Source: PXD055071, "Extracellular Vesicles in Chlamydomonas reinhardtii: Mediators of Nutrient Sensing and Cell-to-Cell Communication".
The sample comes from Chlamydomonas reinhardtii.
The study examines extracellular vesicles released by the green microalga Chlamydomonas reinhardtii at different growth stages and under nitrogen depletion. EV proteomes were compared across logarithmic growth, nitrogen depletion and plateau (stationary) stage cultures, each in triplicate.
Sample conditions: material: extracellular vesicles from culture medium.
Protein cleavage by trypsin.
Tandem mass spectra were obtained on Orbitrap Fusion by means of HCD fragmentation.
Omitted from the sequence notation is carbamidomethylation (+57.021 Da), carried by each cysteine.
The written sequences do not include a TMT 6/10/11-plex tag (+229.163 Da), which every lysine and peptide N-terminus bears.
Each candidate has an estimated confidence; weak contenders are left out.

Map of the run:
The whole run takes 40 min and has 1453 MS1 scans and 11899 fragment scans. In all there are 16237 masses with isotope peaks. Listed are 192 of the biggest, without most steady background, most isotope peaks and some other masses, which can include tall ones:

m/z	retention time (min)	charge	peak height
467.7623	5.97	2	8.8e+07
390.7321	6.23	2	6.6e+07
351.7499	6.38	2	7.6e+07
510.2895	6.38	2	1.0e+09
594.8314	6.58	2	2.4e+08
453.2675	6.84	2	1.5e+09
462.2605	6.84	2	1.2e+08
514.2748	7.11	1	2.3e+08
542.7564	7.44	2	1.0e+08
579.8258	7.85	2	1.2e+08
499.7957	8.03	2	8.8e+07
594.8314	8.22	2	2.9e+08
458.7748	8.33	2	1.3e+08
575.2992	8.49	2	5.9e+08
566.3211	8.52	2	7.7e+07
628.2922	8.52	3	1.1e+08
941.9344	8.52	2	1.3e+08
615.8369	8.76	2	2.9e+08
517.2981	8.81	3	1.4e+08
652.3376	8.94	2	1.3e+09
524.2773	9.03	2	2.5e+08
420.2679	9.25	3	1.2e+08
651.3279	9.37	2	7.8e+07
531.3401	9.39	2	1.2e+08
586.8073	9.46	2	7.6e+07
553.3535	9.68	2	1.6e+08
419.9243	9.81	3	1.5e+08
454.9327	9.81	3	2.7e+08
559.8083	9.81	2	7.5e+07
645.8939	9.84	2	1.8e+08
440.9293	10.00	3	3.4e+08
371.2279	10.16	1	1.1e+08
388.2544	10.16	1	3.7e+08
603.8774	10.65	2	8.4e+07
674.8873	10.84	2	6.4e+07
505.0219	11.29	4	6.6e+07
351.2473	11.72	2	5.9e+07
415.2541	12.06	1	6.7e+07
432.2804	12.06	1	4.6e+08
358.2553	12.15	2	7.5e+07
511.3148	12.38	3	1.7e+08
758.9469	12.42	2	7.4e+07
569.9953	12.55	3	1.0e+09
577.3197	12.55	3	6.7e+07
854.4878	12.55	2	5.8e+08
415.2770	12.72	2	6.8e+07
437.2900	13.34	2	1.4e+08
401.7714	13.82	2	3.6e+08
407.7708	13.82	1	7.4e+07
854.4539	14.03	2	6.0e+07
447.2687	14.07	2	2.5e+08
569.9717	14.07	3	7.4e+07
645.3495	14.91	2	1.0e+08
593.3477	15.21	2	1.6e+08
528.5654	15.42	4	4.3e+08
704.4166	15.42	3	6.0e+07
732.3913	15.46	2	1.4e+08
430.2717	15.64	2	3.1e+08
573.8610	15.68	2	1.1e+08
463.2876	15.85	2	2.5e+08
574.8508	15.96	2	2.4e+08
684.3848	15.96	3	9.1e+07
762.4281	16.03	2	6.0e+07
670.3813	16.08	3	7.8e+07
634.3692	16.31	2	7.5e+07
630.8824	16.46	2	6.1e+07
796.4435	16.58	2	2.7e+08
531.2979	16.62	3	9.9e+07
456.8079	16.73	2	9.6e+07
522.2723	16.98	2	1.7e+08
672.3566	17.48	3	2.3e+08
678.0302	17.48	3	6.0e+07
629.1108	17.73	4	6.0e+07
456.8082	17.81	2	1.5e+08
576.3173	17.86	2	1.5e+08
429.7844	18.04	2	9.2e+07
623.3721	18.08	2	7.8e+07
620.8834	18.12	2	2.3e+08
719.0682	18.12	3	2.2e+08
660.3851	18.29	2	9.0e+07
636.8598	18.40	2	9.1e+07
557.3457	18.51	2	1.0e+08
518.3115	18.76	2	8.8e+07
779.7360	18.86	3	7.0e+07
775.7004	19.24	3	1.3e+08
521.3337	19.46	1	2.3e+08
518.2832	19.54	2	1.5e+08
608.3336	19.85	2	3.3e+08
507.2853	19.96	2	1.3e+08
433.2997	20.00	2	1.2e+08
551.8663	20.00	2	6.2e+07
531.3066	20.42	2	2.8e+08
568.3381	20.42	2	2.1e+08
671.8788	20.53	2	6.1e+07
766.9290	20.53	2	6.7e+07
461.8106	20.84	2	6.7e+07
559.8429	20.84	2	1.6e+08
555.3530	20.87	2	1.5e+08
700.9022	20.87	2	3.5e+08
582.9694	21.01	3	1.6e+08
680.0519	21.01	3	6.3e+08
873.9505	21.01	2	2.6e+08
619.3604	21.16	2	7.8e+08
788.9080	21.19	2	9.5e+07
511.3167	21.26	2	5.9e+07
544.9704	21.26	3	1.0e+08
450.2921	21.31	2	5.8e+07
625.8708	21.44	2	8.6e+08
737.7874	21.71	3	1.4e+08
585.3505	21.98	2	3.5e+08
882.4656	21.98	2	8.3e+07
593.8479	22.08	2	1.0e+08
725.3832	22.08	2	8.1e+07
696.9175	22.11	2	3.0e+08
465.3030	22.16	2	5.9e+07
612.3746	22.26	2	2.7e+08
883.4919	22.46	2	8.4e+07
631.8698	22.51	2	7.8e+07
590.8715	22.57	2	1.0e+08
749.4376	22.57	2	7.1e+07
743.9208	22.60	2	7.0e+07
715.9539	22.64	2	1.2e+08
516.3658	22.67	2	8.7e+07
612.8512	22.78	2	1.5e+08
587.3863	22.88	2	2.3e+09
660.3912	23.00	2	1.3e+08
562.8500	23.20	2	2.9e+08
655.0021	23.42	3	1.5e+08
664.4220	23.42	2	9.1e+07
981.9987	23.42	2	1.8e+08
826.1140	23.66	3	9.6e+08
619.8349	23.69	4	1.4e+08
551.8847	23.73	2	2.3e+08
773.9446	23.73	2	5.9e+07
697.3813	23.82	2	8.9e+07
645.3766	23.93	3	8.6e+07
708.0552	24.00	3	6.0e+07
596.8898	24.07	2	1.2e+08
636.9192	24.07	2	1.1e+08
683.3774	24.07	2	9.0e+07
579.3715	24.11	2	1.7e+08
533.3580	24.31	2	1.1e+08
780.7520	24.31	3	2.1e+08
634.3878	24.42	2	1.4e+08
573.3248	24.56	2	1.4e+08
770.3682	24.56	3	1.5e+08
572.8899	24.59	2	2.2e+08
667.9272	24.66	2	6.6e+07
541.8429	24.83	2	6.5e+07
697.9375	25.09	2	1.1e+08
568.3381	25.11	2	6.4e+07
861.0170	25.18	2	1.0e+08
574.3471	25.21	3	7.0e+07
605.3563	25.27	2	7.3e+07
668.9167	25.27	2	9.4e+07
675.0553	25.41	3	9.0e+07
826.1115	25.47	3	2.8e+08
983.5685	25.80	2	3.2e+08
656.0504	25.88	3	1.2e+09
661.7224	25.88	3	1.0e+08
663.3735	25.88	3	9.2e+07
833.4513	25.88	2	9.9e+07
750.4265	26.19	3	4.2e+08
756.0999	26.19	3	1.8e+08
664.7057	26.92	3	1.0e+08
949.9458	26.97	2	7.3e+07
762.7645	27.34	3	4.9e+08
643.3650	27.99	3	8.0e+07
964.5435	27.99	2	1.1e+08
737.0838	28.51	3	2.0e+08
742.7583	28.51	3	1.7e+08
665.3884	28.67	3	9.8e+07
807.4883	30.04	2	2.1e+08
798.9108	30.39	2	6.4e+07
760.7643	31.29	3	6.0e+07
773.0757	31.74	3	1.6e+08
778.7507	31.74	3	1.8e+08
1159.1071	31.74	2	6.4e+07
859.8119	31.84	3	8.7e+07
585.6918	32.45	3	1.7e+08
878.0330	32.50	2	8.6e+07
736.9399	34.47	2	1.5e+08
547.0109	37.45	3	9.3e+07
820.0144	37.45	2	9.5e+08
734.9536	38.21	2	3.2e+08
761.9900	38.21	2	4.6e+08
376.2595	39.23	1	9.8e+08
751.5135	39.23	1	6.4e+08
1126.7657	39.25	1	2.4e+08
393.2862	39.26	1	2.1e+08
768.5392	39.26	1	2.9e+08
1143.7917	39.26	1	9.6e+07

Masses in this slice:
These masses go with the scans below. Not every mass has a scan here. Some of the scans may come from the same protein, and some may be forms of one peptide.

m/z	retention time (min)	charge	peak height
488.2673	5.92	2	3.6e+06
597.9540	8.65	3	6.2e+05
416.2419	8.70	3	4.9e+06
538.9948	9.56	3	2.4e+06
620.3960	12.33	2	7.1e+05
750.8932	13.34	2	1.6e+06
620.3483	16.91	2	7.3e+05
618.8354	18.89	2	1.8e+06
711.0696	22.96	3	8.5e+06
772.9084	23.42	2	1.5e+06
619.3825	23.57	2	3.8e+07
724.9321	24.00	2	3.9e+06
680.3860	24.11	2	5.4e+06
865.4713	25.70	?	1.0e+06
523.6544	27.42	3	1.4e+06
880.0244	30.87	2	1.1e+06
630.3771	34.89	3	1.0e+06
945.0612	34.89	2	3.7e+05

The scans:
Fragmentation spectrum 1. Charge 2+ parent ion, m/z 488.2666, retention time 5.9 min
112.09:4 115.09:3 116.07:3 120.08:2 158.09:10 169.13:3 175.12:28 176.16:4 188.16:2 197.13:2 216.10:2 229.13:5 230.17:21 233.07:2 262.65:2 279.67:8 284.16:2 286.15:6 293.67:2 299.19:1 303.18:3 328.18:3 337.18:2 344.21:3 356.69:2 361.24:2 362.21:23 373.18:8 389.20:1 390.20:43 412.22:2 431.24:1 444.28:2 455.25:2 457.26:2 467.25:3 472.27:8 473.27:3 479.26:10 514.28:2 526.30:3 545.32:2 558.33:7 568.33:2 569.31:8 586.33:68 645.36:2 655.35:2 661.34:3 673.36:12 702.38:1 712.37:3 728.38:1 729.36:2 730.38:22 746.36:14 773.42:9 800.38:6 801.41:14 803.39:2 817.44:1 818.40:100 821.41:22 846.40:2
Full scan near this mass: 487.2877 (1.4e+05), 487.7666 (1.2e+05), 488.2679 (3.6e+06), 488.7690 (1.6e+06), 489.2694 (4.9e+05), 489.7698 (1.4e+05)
Peptide: CPVSGAR - 90%
Protein: Uncharacterized protein (CHLRE_16g661050v5, A8J8P4)
Assignments: 586.33 [b3], 390.20 [b1], 175.12 [y1], 362.21 [a1], 730.38 [b5], 230.17 [cleaved tag], 801.41 [b6], 673.36 [b4], 479.26 [parent-H2O(2+)], 158.09 [y1-NH3], 773.42 [a6], 569.31 [y6-NH3], 373.18 [y4-NH3], 558.33 [a3], 286.15 [y3-NH3], 229.13 [y2-NH3], 112.09 [immonium R-NH3], 169.13 [PV-CO internal], 712.37 [b5-H2O], 303.18 [y3], 293.67 [y6(2+)], 568.33 [y6-H2O], 645.36 [a4], 412.22 [PVSGA internal], 284.16 [PVS internal], 197.13 [PV internal], 655.35 [b4-H2O], 216.10 [SGA internal]

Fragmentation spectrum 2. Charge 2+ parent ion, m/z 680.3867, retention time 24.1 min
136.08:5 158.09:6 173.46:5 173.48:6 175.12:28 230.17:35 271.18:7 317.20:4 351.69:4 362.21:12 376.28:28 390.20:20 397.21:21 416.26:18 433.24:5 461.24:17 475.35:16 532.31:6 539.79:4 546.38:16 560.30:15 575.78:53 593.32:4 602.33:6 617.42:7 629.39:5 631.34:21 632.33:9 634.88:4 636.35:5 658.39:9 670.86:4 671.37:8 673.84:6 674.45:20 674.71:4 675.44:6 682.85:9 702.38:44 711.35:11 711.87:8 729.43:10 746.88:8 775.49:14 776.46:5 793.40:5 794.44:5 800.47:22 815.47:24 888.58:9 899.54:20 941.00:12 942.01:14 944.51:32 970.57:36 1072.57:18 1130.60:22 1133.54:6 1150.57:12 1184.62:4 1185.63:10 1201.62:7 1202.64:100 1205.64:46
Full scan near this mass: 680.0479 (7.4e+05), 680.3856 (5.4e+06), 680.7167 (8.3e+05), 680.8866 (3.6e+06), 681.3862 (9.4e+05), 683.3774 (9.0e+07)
Peptide: CAVAALEQLR - 99%
Protein: Uncharacterized protein (CHLRE_16g659950v5, A8J8M5)
Assignments: 702.38 [b5], 970.57 [y9], 230.17 [cleaved tag], 944.51 [b7], 175.12 [y1], 815.47 [b6], 800.47 [y7], 631.34 [b4], 390.20 [b1], 899.54 [y8], 416.26 [y3], 1072.57 [b8], 461.24 [b2], 362.21 [a1], 729.43 [y6], 658.39 [y5], 671.37 [parent-H2O(2+)], 271.18 [y2-NH3], 158.09 [y1-NH3], 532.31 [a3], 433.24 [a2]

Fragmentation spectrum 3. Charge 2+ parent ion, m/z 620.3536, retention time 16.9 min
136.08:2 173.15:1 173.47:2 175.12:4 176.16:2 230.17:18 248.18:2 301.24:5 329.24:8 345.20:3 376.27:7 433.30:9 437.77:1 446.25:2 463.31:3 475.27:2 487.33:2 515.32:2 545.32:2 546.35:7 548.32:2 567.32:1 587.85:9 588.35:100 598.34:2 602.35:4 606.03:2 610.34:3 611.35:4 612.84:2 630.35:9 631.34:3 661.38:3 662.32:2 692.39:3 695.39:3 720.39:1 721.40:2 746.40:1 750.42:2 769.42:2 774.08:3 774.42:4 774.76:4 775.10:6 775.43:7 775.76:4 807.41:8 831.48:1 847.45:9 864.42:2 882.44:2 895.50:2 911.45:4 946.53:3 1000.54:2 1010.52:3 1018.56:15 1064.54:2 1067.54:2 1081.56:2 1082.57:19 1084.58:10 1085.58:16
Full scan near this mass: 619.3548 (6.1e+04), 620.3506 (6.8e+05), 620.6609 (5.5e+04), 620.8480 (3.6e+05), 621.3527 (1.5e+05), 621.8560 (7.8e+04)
Peptide: DTVFDGK - 90%
Protein: Heterogeneous nuclear ribonucleoprotein Q acidic domain-containing protein (CHLRE_10g437450v5, A0A2K3DAA3)
Assignments: 230.17 [cleaved tag], 433.30 [y2], 807.41 [b5], 376.27 [y1], 611.35 [parent-H2O(2+)], 695.39 [y4], 345.20 [b1], 692.39 [b4], 545.32 [b3], 446.25 [b2], 895.50 [y6], 864.42 [b6], 548.32 [y3]

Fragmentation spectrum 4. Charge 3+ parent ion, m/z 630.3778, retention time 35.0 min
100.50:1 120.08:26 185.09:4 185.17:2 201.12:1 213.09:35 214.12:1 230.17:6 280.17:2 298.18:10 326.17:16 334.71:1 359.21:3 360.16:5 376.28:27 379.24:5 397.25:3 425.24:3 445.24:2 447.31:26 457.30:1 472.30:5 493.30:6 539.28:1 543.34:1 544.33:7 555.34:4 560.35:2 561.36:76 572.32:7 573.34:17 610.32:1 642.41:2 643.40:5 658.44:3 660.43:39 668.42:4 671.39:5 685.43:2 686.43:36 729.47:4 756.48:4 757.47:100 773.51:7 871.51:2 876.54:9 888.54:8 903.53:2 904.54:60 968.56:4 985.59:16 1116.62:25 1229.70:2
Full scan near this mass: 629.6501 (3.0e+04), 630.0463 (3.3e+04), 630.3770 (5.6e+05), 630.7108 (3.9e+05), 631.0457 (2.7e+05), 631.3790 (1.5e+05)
Peptide: ELTLAFPDIVNAK - 99%
Protein: Adrenodoxin reductase (EZY10, A2PZC1)
Assignments: 757.47 [b5], 561.36 [y3], 904.54 [b6], 660.43 [y4], 686.43 [b4], 213.09 [PD internal], 376.28 [y1], 120.08 [immonium F], 447.31 [y2], 1116.62 [b8], 573.34 [b3], 326.17 [PDI internal], 985.59 [y7], 876.54 [a6], 888.54 [y6], 773.51 [y5], 544.33 [y3-NH3], 230.17 [cleaved tag], 493.30 [y7(2+)], 360.16 [FPD internal], 472.30 [b2], 643.40 [y4-NH3], 756.48 [y5-NH3], 668.42 [b4-H2O], 555.34 [b3-H2O], 185.09 [PD-CO internal], 729.47 [a5], 968.56 [y7-NH3], 359.21 [b1], 425.24 [PDIV internal], 658.44 [a4], 1229.70 [b9], 871.51 [y6-NH3], 214.12 [VN internal], 539.28 [PDIVN internal], 610.32 [PDIVNA internal], 543.34 [y3-H2O]

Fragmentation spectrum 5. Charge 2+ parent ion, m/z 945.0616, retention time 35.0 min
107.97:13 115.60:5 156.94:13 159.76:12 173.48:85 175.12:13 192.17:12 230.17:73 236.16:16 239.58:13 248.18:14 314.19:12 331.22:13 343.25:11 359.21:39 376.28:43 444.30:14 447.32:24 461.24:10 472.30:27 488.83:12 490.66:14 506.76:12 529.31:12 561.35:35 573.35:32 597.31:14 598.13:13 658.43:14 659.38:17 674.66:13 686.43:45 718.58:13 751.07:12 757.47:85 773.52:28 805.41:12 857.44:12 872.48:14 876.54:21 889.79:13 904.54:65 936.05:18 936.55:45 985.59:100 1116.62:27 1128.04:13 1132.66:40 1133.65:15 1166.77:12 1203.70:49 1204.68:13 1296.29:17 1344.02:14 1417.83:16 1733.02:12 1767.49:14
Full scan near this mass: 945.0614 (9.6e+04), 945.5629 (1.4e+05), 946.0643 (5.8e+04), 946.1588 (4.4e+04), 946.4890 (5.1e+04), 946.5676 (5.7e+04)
The same neutral mass as scan 4, in a different charge state and at about the same time. Shared peaks include that scan's b5, b6, b8, y1, y2, y3, y5 and y7.
Peptide: ELTLAFPDIVNAK - 99%
Protein: Adrenodoxin reductase (EZY10, A2PZC1)
Assignments: 985.59 [y7], 757.47 [b5], 230.17 [cleaved tag], 904.54 [b6], 1203.70 [y9], 686.43 [b4], 936.55 [parent-NH3(2+)], 376.28 [y1], 1132.66 [y8], 359.21 [b1], 561.35 [y3], 573.35 [b3], 773.52 [y5], 1116.62 [b8], 472.30 [b2], 447.32 [y2], 876.54 [a6], 936.05 [parent-H2O(2+)], 1417.83 [y11], 444.30 [a2], 331.22 [a1]

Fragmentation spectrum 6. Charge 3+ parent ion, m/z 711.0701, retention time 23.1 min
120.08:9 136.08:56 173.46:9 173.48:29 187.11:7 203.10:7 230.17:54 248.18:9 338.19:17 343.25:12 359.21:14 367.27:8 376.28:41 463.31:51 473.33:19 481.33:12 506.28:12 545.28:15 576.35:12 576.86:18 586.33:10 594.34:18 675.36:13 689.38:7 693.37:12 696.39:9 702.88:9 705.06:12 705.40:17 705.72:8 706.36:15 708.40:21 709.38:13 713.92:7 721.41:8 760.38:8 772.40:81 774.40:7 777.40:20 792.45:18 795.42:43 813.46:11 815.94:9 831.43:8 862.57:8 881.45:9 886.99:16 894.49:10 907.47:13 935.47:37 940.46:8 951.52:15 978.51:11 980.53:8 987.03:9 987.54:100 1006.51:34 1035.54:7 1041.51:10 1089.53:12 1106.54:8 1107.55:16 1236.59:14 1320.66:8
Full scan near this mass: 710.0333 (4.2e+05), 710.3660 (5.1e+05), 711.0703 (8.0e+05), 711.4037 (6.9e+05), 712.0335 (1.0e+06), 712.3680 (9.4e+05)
Peptide: EFAEAYTEVEKK - 99%
Protein: H/ACA ribonucleoprotein complex subunit 2 (CHLRE_16g690500v5, A8JB67)
Assignments: 136.08 [immonium Y], 230.17 [cleaved tag], 376.28 [y1], 777.40 [b5], 705.40 [parent-NH3(3+)], 886.99 [y11(2+)], 706.36 [b4], 359.21 [b1], 481.33 [y4(2+)], 705.06 [parent-H2O(3+)], 506.28 [b2], 813.46 [y10(2+)], 1041.51 [b7], 120.08 [immonium F], 940.46 [b6], 862.57 [y3], 367.27 [y2(2+)]

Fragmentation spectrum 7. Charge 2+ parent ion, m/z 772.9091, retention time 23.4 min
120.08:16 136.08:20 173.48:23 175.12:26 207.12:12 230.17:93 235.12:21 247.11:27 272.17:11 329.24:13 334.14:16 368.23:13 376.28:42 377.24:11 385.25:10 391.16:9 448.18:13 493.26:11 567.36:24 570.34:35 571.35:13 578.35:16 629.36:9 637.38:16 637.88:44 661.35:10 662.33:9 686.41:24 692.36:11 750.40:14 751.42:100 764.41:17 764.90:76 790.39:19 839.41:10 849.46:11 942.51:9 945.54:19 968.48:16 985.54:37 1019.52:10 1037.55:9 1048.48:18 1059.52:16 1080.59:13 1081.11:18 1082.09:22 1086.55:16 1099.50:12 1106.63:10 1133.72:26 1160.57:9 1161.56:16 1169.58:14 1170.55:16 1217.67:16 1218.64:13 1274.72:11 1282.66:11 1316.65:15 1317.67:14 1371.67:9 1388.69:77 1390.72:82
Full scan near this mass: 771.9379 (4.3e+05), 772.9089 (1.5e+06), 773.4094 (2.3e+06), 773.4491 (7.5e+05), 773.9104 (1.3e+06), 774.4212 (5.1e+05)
Peptide: no reliable match

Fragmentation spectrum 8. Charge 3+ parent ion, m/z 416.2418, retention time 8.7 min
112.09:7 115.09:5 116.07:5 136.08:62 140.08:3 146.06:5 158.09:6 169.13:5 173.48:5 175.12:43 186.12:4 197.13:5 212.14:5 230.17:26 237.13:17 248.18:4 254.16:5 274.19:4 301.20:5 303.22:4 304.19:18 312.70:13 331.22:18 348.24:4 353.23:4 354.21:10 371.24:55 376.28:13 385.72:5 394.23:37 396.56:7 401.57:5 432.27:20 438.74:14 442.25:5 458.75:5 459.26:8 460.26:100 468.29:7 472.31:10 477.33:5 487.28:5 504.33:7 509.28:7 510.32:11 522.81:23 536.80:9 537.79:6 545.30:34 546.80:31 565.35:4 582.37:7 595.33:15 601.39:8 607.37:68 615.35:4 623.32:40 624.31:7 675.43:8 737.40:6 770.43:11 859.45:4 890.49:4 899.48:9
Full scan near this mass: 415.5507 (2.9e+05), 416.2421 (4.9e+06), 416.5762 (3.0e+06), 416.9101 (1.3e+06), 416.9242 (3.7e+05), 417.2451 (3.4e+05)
Peptide: TEYPRPVR - 99%
Protein: Pherophorin domain-containing protein (CHLRE_12g546800v5, A0A2K3D6G6)
Assignments: 460.26 [b2], 607.37 [y5-NH3], 136.08 [immonium Y], 371.24 [y3], 175.12 [y1], 623.32 [b3], 394.23 [y6(2+)], 230.17 [cleaved tag], 432.27 [a2], 304.19 [y5-NH3(2+)], 331.22 [b1], 595.33 [a3], 438.74 [b5(2+)], 312.70 [y5(2+)], 770.43 [y6-NH3], 510.32 [y4-NH3], 354.21 [y3-NH3], 899.48 [y7-NH3], 536.80 [b7(2+)], 112.09 [immonium R-NH3], 158.09 [y1-NH3], 169.13 [PV-CO internal], 197.13 [PV internal], 442.25 [b2-H2O], 458.75 [y7(2+)], 254.16 [PR internal], 385.72 [y6-NH3(2+)], 186.12 [y3(2+)], 274.19 [y2], 353.23 [y3-H2O], 303.22 [a1], 859.45 [b5-NH3]

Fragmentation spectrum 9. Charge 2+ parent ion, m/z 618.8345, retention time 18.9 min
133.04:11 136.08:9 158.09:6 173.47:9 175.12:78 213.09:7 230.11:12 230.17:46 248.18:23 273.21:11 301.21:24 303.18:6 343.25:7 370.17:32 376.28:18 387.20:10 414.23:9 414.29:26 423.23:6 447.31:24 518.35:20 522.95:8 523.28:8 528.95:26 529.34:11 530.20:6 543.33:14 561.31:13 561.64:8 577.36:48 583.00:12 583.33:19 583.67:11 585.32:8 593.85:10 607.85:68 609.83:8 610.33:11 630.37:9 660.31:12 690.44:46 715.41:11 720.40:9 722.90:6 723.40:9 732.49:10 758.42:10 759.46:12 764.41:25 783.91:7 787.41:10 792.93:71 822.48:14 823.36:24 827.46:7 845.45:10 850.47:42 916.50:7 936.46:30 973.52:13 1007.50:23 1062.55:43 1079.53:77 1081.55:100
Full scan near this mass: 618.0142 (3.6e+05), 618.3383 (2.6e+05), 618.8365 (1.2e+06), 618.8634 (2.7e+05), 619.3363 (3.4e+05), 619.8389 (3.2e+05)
Peptide: ALYLCPDR - 99%
Protein: Bardet-biedl syndrome 7 protein (CHLRE_01g043750v5, A0A2K3E7K9)
Assignments: 175.12 [y1], 577.36 [b3], 230.17 [cleaved tag], 690.44 [b4], 1062.55 [b7], 850.47 [b5], 370.17 [y3-NH3], 936.46 [y7], 414.29 [b2], 301.21 [b1], 660.31 [y5], 610.33 [parent-NH3(2+)], 133.04 [immonium C(cam)], 273.21 [a1], 387.20 [y3], 136.08 [immonium Y], 609.83 [parent-H2O(2+)], 158.09 [y1-NH3], 530.20 [y4-NH3]

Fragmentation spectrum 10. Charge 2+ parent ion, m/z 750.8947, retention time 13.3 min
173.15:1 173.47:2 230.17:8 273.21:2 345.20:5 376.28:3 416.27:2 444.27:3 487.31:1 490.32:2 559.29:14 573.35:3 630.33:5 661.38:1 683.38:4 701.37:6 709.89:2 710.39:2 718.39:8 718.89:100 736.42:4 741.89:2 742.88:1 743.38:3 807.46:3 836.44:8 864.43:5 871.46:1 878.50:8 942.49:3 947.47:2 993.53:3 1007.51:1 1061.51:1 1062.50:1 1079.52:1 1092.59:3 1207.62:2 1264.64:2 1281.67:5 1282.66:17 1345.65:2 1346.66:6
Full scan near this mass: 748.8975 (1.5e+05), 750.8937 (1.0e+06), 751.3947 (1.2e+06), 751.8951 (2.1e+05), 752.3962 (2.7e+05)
Peptide: DVDAAYM[+15.9949]NK - 99%
Protein: Keratin, type II cytoskeletal 5 (KRT5, P13647, Homo sapiens) (or a close relative), a common contaminant
Assignments: 718.89 [parent-CH4SO(2+)], 559.29 [b3], 836.44 [a6], 230.17 [cleaved tag], 878.50 [y6-CH4SO], 701.37 [b5], 864.43 [b6], 345.20 [b1], 630.33 [b4], 736.42 [y4-CH4SO], 993.53 [y7-CH4SO], 376.28 [y1], 807.46 [y5-CH4SO], 444.27 [b2], 573.35 [y3-CH4SO], 1092.59 [y8-CH4SO], 942.49 [y6], 490.32 [y2], 947.47 [b7-CH4SO], 741.89 [parent-H2O(2+)], 416.27 [a2], 1061.51 [b8-CH4SO], 871.46 [y5]

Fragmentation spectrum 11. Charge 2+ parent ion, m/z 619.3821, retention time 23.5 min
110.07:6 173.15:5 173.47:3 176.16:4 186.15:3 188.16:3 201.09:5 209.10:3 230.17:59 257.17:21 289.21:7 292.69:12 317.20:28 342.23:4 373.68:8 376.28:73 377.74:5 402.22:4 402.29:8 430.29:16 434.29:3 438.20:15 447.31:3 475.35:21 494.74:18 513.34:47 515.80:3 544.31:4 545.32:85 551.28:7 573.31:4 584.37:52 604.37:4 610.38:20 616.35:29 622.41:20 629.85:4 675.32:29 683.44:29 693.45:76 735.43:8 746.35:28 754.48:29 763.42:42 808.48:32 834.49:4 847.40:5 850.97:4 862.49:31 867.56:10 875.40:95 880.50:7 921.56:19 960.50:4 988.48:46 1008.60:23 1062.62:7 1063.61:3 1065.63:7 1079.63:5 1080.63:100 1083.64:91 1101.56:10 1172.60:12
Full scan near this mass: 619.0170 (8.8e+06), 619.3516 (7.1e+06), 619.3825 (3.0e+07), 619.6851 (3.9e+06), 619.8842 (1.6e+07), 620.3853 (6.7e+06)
Peptide: SIDAFVK - 99%
Protein: Cyanobacterial aminoacyl-tRNA synthetase CAAD domain-containing protein (CHLRE_10g433950v5, A8IAW5)
Assignments: 545.32 [b3], 693.45 [y4], 376.28 [y1], 230.17 [cleaved tag], 763.42 [b5], 808.48 [y5], 862.49 [b6], 616.35 [b4], 317.20 [b1], 475.35 [y2], 610.38 [parent-H2O(2+)], 622.41 [y3], 921.56 [y6], 430.29 [b2], 735.43 [a5], 402.29 [a2], 289.21 [a1], 834.49 [a6]

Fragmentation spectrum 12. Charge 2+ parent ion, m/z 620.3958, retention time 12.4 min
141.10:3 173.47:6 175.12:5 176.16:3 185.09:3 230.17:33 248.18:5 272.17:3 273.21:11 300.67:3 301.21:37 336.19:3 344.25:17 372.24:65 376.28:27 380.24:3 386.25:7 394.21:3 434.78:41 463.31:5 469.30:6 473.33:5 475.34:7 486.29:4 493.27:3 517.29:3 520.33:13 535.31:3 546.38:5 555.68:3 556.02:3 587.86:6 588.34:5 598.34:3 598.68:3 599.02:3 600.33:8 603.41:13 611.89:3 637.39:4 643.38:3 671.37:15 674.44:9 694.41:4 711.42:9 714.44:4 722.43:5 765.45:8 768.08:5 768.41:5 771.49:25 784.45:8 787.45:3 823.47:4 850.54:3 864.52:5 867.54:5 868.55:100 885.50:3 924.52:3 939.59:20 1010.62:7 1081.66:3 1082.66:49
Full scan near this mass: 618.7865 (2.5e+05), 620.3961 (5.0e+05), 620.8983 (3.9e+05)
Peptide: AAPPAGAVK - 99%
Protein: Uncharacterized protein (CHLRE_08g382950v5, A8IZ27)
Assignments: 868.55 [y7], 372.24 [b2], 434.78 [y7(2+)], 301.21 [b1], 230.17 [cleaved tag], 376.28 [y1], 771.49 [y6], 939.59 [y8], 344.25 [a2], 603.41 [y4], 273.21 [a1], 674.44 [y5], 765.45 [b7], 386.25 [y6(2+)], 475.34 [y2], 469.30 [b3], 546.38 [y3], 864.52 [b8], 637.39 [b5], 694.41 [b6], 394.21 [PPAGA internal], 493.27 [PPAGAV internal], 611.89 [parent-NH3(2+)]

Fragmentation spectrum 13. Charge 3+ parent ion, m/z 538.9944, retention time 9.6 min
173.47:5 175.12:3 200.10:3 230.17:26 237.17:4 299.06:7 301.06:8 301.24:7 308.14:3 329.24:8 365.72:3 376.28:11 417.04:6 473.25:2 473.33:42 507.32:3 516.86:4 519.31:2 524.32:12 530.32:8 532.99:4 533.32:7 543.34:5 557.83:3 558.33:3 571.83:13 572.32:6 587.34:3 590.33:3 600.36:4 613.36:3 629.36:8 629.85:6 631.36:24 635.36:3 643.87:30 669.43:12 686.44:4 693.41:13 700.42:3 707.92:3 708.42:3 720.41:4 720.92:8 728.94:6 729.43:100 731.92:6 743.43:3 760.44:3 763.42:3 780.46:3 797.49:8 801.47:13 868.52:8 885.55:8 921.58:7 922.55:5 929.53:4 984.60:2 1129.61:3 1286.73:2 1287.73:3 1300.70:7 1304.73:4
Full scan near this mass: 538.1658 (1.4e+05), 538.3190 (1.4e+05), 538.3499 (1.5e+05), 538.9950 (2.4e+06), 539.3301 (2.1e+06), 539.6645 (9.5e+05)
Peptide: VSNTVAQGRPK - 99%
Protein: Adrenodoxin reductase (EZY10, A2PZC1)
Assignments: 473.33 [y2], 643.87 [y10(2+)], 230.17 [cleaved tag], 631.36 [b4], 801.47 [b6], 571.83 [b9(2+)], 669.43 [y4-NH3], 376.28 [y1], 868.52 [y6-NH3], 329.24 [b1], 530.32 [b3], 885.55 [y6], 797.49 [y5-NH3], 533.32 [parent-NH3(3+)], 301.24 [a1], 543.34 [y8(2+)], 532.99 [parent-H2O(3+)], 237.17 [y2(2+)], 600.36 [y9(2+)], 929.53 [b7], 613.36 [b4-H2O], 1287.73 [y10 isotope], 200.10 [AQ internal], 635.36 [y10-NH3(2+)], 1286.73 [y10]

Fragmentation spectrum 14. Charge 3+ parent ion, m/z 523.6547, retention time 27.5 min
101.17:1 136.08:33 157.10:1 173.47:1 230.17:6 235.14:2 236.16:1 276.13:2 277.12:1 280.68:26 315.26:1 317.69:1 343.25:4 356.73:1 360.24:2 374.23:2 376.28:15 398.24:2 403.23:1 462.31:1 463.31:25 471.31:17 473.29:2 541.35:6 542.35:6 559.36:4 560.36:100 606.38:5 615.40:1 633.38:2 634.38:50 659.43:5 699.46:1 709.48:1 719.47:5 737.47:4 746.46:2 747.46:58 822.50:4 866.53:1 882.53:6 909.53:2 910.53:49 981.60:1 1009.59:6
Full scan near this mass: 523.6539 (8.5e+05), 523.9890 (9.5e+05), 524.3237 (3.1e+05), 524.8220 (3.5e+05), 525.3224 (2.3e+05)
Peptide: IQYIYVPSK - 99%
Protein: H/ACA ribonucleoprotein complex subunit 2 (CHLRE_16g690500v5, A8JB67)
Assignments: 560.36 [y3], 747.46 [b4], 634.38 [b3], 910.53 [b5], 136.08 [immonium Y], 280.68 [y3(2+)], 463.31 [y2], 471.31 [b2], 376.28 [y1], 542.35 [y3-H2O], 1009.59 [b6], 230.17 [cleaved tag], 882.53 [a5], 719.47 [a4], 659.43 [y4], 606.38 [a3], 822.50 [y5], 343.25 [b1], 981.60 [a6], 315.26 [a1]

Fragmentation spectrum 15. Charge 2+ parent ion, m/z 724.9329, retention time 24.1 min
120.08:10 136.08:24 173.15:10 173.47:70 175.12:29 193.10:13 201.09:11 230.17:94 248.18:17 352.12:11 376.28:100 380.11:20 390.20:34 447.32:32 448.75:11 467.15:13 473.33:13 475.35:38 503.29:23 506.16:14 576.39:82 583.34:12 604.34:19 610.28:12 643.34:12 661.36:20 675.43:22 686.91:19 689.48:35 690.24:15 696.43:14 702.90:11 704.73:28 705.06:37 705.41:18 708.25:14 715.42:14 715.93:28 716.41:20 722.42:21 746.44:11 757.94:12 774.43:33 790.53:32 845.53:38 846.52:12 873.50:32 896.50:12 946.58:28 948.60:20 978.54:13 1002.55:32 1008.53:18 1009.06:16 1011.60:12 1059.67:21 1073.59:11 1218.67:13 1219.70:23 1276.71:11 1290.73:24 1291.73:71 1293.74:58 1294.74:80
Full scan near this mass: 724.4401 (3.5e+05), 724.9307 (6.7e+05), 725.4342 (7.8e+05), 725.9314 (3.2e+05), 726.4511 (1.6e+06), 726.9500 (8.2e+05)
Peptide: CLTGLVEAK - 99%
Protein: Adrenodoxin reductase (EZY10, A2PZC1)
Assignments: 376.28 [y1], 230.17 [cleaved tag], 845.53 [y6], 390.20 [b1], 774.43 [b5], 873.50 [b6], 1002.55 [b7], 447.32 [y2], 715.93 [parent-H2O(2+)], 946.58 [y7], 503.29 [b2], 675.43 [y4], 1059.67 [y8], 661.36 [b4], 716.41 [parent-NH3(2+)], 604.34 [b3], 643.34 [b4-H2O], 1073.59 [b8], 746.44 [a5]

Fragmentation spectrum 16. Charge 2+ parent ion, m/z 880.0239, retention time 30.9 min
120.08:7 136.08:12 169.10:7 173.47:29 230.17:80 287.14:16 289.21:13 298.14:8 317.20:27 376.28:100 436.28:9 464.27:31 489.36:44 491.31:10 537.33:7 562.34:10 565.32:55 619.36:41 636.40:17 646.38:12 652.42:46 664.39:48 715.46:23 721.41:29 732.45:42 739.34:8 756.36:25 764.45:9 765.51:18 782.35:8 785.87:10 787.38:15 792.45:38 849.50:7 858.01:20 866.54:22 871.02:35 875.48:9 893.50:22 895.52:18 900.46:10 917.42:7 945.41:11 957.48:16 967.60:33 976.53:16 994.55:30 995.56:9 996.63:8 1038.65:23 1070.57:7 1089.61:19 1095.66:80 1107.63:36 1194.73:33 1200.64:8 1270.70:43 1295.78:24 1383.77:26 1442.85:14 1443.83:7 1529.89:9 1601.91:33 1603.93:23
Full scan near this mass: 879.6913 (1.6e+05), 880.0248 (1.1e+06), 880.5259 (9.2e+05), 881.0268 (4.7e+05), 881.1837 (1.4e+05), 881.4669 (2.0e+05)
Peptide: SFTVGATTLYIK - 99%
Protein: Pherophorin domain-containing protein (CHLRE_12g546800v5, A0A2K3D6G6)
Assignments: 376.28 [y1], 1095.66 [y8], 230.17 [cleaved tag], 565.32 [b3], 664.39 [b4], 652.42 [y3], 489.36 [y2], 1270.70 [b10], 792.45 [b6], 1107.63 [b9], 871.02 [parent-H2O(2+)], 967.60 [y6], 1194.73 [y9], 464.27 [b2], 994.55 [b8], 721.41 [b5], 317.20 [b1], 1383.77 [b11], 1295.78 [y10], 1038.65 [y7], 893.50 [b7], 866.54 [y5], 1089.61 [b9-H2O], 765.51 [y4], 636.40 [a4], 976.53 [b8-H2O], 1442.85 [y11], 289.21 [a1], 136.08 [immonium Y], 646.38 [b4-H2O], 436.28 [a2], 875.48 [b7-H2O], 764.45 [a6], 537.33 [a3], 120.08 [immonium F]

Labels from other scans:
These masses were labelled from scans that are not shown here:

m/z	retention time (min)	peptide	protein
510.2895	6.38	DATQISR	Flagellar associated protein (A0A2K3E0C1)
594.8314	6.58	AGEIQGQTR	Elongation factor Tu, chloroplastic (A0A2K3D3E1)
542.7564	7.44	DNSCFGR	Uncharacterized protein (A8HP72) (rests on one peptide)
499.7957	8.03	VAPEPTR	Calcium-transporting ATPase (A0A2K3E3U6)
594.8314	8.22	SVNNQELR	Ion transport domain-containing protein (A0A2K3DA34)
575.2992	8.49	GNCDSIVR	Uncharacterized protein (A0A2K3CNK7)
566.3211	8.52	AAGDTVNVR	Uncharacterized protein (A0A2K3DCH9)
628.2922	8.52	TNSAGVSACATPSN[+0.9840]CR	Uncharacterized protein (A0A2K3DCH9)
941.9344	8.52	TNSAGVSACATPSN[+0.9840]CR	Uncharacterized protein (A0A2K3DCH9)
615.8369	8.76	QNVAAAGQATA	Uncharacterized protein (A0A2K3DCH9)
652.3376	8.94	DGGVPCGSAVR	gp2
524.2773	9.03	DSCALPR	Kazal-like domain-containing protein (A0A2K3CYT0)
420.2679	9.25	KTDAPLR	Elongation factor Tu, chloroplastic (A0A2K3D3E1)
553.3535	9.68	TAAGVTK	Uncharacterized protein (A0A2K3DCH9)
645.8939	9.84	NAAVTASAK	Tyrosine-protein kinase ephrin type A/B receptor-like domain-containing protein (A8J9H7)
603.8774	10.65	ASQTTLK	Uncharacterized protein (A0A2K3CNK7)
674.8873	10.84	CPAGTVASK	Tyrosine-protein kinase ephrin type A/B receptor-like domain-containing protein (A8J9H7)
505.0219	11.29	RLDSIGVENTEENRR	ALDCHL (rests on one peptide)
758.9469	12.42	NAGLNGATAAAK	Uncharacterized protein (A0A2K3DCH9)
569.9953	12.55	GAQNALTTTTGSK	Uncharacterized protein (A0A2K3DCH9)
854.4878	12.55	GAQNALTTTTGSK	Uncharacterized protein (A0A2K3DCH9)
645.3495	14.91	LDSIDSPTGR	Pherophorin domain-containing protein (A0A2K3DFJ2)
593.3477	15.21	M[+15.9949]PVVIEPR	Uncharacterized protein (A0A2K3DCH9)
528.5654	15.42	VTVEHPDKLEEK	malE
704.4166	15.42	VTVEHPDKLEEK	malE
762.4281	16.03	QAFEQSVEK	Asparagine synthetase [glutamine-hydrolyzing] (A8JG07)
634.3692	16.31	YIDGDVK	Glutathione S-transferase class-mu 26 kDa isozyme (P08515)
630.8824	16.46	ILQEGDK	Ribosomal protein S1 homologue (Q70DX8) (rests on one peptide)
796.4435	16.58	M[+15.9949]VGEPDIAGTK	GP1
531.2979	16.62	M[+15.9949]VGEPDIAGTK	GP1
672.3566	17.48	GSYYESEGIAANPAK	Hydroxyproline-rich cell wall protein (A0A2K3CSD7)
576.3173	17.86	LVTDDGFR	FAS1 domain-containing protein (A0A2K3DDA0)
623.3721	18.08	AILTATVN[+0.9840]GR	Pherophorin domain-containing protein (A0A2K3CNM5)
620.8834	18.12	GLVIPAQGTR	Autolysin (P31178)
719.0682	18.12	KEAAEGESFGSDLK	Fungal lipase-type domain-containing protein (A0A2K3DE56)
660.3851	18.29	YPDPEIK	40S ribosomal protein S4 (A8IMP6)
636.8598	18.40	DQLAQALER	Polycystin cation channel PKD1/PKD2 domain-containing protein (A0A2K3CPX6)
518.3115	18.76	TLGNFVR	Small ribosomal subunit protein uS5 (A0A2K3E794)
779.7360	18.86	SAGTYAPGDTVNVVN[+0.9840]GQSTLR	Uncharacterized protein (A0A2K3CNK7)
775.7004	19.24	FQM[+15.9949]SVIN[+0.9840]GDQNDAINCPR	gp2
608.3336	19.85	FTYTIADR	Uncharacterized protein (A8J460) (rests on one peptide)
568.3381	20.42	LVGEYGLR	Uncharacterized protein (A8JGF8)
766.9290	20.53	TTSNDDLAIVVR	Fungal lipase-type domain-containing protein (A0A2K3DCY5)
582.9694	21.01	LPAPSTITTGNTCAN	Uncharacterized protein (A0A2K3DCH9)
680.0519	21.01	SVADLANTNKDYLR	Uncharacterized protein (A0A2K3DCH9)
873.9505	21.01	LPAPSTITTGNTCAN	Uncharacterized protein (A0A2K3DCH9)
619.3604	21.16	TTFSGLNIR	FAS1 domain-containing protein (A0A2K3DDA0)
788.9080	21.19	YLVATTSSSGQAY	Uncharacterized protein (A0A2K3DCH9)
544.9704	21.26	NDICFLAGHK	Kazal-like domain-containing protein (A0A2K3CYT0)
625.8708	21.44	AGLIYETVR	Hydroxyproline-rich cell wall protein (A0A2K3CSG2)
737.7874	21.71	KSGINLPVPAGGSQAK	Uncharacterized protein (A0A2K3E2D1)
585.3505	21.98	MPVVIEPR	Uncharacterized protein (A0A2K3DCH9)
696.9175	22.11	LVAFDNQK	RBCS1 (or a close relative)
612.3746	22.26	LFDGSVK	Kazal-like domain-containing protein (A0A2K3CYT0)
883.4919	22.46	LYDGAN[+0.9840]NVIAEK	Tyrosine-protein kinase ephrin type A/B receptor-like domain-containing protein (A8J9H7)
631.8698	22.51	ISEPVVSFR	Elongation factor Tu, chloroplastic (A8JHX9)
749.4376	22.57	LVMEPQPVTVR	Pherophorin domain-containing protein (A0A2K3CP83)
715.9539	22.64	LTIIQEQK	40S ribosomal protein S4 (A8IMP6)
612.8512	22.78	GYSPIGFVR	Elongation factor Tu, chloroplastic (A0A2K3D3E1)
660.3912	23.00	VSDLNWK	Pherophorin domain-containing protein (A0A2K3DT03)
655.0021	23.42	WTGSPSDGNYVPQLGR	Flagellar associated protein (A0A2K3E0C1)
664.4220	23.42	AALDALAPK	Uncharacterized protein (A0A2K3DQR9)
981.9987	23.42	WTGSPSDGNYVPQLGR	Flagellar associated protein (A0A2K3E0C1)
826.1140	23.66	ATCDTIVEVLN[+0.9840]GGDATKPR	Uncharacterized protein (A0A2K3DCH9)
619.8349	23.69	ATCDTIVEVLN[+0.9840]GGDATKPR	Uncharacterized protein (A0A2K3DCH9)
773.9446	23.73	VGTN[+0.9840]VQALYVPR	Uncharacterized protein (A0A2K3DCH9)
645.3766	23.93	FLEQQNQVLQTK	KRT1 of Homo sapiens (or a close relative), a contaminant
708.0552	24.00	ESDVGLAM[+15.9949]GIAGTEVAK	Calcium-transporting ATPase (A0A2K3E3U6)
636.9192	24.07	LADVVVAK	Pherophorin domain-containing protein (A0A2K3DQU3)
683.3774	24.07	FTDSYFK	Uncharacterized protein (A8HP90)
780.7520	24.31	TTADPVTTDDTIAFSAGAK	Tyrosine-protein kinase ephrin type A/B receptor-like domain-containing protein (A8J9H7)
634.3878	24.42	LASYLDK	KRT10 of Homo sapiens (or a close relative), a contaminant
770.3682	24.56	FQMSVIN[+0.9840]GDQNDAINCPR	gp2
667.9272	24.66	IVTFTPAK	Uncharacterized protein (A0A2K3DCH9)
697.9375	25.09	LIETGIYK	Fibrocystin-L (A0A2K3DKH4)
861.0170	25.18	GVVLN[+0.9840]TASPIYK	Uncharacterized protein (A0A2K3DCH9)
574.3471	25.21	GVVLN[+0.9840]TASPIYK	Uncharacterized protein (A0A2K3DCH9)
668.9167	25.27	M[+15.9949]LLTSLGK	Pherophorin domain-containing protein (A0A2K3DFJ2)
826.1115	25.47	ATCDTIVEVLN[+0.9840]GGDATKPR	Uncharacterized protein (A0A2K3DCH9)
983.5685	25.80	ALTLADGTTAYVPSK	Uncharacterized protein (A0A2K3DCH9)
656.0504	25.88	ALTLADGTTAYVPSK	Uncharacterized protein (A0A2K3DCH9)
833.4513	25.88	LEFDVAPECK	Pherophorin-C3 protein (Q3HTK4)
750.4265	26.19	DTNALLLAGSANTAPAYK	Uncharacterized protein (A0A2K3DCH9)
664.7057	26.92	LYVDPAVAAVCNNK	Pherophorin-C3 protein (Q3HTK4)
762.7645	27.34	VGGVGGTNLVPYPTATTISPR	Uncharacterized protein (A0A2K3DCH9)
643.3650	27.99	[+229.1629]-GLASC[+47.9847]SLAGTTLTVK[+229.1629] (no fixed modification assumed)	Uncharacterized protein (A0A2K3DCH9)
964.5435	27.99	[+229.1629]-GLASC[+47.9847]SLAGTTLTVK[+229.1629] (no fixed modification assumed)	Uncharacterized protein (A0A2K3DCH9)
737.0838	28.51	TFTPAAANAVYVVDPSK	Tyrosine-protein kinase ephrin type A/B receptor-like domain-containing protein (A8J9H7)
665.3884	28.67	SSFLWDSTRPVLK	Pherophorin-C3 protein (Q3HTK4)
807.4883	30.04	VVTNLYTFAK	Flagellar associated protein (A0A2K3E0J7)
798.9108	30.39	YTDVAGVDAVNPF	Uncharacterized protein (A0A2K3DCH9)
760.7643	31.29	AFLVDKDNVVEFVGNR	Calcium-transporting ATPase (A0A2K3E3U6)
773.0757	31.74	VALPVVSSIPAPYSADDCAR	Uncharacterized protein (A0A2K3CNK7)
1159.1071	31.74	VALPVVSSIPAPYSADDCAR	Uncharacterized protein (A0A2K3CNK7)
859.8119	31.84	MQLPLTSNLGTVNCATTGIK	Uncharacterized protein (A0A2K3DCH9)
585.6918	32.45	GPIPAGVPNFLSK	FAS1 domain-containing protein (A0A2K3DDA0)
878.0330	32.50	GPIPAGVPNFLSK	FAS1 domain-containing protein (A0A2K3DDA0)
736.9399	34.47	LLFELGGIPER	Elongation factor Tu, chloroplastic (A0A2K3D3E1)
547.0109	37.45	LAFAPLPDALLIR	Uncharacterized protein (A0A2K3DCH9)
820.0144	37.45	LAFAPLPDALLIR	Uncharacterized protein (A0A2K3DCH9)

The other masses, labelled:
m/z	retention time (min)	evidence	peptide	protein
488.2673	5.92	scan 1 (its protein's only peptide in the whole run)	CPVSGAR	Uncharacterized protein (A8J8P4) (rests on one peptide)
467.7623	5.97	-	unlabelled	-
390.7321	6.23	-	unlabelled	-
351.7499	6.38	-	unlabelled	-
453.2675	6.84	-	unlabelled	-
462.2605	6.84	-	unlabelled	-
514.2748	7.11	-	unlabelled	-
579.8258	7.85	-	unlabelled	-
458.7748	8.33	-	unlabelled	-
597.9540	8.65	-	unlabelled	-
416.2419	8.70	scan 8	TEYPRPVR	Pherophorin domain-containing protein (A0A2K3D6G6)
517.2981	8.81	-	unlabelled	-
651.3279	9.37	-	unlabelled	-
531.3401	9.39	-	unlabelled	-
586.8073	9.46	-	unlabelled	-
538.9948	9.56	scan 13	VSNTVAQGRPK	EZY10
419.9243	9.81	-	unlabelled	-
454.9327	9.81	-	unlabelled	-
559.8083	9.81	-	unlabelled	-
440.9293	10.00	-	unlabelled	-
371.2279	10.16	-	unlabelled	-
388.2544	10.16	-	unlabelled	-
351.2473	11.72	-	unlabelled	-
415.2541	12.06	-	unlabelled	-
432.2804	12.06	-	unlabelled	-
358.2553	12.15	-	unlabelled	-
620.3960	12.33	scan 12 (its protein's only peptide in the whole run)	AAPPAGAVK	Uncharacterized protein (A8IZ27) (rests on one peptide)
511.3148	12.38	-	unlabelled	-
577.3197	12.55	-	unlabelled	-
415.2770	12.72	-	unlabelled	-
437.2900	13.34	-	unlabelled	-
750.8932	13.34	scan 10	DVDAAYM[+15.9949]NK	KRT5 of Homo sapiens (or a close relative), a contaminant
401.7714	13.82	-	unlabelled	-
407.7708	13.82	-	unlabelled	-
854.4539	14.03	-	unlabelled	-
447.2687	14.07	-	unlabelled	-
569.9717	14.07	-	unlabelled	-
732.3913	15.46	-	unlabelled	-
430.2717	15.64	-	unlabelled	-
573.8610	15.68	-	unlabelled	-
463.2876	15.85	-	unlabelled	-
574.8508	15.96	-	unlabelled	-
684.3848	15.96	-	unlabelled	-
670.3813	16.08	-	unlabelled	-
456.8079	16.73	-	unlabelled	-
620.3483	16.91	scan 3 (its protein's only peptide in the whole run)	DTVFDGK	Heterogeneous nuclear ribonucleoprotein Q acidic domain-containing protein (A0A2K3DAA3) (rests on one peptide)
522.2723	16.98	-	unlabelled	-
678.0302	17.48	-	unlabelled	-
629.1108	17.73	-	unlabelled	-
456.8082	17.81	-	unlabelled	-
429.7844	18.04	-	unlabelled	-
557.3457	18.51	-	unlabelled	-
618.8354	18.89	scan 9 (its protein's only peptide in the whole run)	ALYLCPDR	Bardet-biedl syndrome 7 protein (A0A2K3E7K9) (rests on one peptide)
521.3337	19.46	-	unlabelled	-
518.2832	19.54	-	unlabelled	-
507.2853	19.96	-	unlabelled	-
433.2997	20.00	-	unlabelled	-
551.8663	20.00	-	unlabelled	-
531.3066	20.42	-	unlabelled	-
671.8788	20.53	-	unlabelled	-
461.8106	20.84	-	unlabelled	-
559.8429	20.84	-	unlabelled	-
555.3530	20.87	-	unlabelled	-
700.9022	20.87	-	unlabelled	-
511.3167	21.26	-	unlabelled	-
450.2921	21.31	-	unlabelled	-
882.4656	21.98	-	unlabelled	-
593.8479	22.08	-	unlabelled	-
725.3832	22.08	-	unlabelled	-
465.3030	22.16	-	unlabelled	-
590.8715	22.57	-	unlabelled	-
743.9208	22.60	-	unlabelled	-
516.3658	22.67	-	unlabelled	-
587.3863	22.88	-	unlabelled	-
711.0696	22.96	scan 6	EFAEAYTEVEKK	H/ACA ribonucleoprotein complex subunit 2 (A8JB67)
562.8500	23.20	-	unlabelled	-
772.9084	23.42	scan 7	unlabelled	-
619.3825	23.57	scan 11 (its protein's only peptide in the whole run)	SIDAFVK	Cyanobacterial aminoacyl-tRNA synthetase CAAD domain-containing protein (A8IAW5) (rests on one peptide)
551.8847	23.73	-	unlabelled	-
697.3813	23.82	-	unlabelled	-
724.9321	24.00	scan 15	CLTGLVEAK	EZY10
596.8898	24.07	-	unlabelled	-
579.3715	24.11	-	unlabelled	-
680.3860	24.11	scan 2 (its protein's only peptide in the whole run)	CAVAALEQLR	Uncharacterized protein (A8J8M5) (rests on one peptide)
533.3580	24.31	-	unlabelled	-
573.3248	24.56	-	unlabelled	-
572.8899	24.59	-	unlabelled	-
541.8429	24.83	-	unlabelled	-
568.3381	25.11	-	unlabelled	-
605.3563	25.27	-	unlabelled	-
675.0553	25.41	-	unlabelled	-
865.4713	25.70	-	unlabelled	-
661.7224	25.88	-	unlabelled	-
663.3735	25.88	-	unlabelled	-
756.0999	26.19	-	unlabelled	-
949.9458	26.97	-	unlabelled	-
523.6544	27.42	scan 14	IQYIYVPSK	H/ACA ribonucleoprotein complex subunit 2 (A8JB67)
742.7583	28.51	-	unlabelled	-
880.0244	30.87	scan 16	SFTVGATTLYIK	Pherophorin domain-containing protein (A0A2K3D6G6)
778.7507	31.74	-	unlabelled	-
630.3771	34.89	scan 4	ELTLAFPDIVNAK	EZY10
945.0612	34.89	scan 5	ELTLAFPDIVNAK	EZY10
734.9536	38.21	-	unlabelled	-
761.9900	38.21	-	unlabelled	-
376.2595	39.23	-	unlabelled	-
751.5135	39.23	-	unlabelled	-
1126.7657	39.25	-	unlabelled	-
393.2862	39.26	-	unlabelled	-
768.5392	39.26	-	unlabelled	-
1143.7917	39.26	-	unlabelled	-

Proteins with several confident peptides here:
- Scans 4, 5, 13 and 15: 3 peptides of Adrenodoxin reductase (EZY10, A2PZC1). These scans cover residues 120-139 and 482-494 of its 504 residues.
- Scans 6 and 14: 2 peptides of H/ACA ribonucleoprotein complex subunit 2 (CHLRE_16g690500v5, A8JB67). These scans cover residues 100-108 and 143-154 of its 162 residues.
- Scans 8 and 16: 2 peptides of Pherophorin domain-containing protein (CHLRE_12g546800v5, A0A2K3D6G6). These scans cover residues 446-457 and 628-635 of its 733 residues.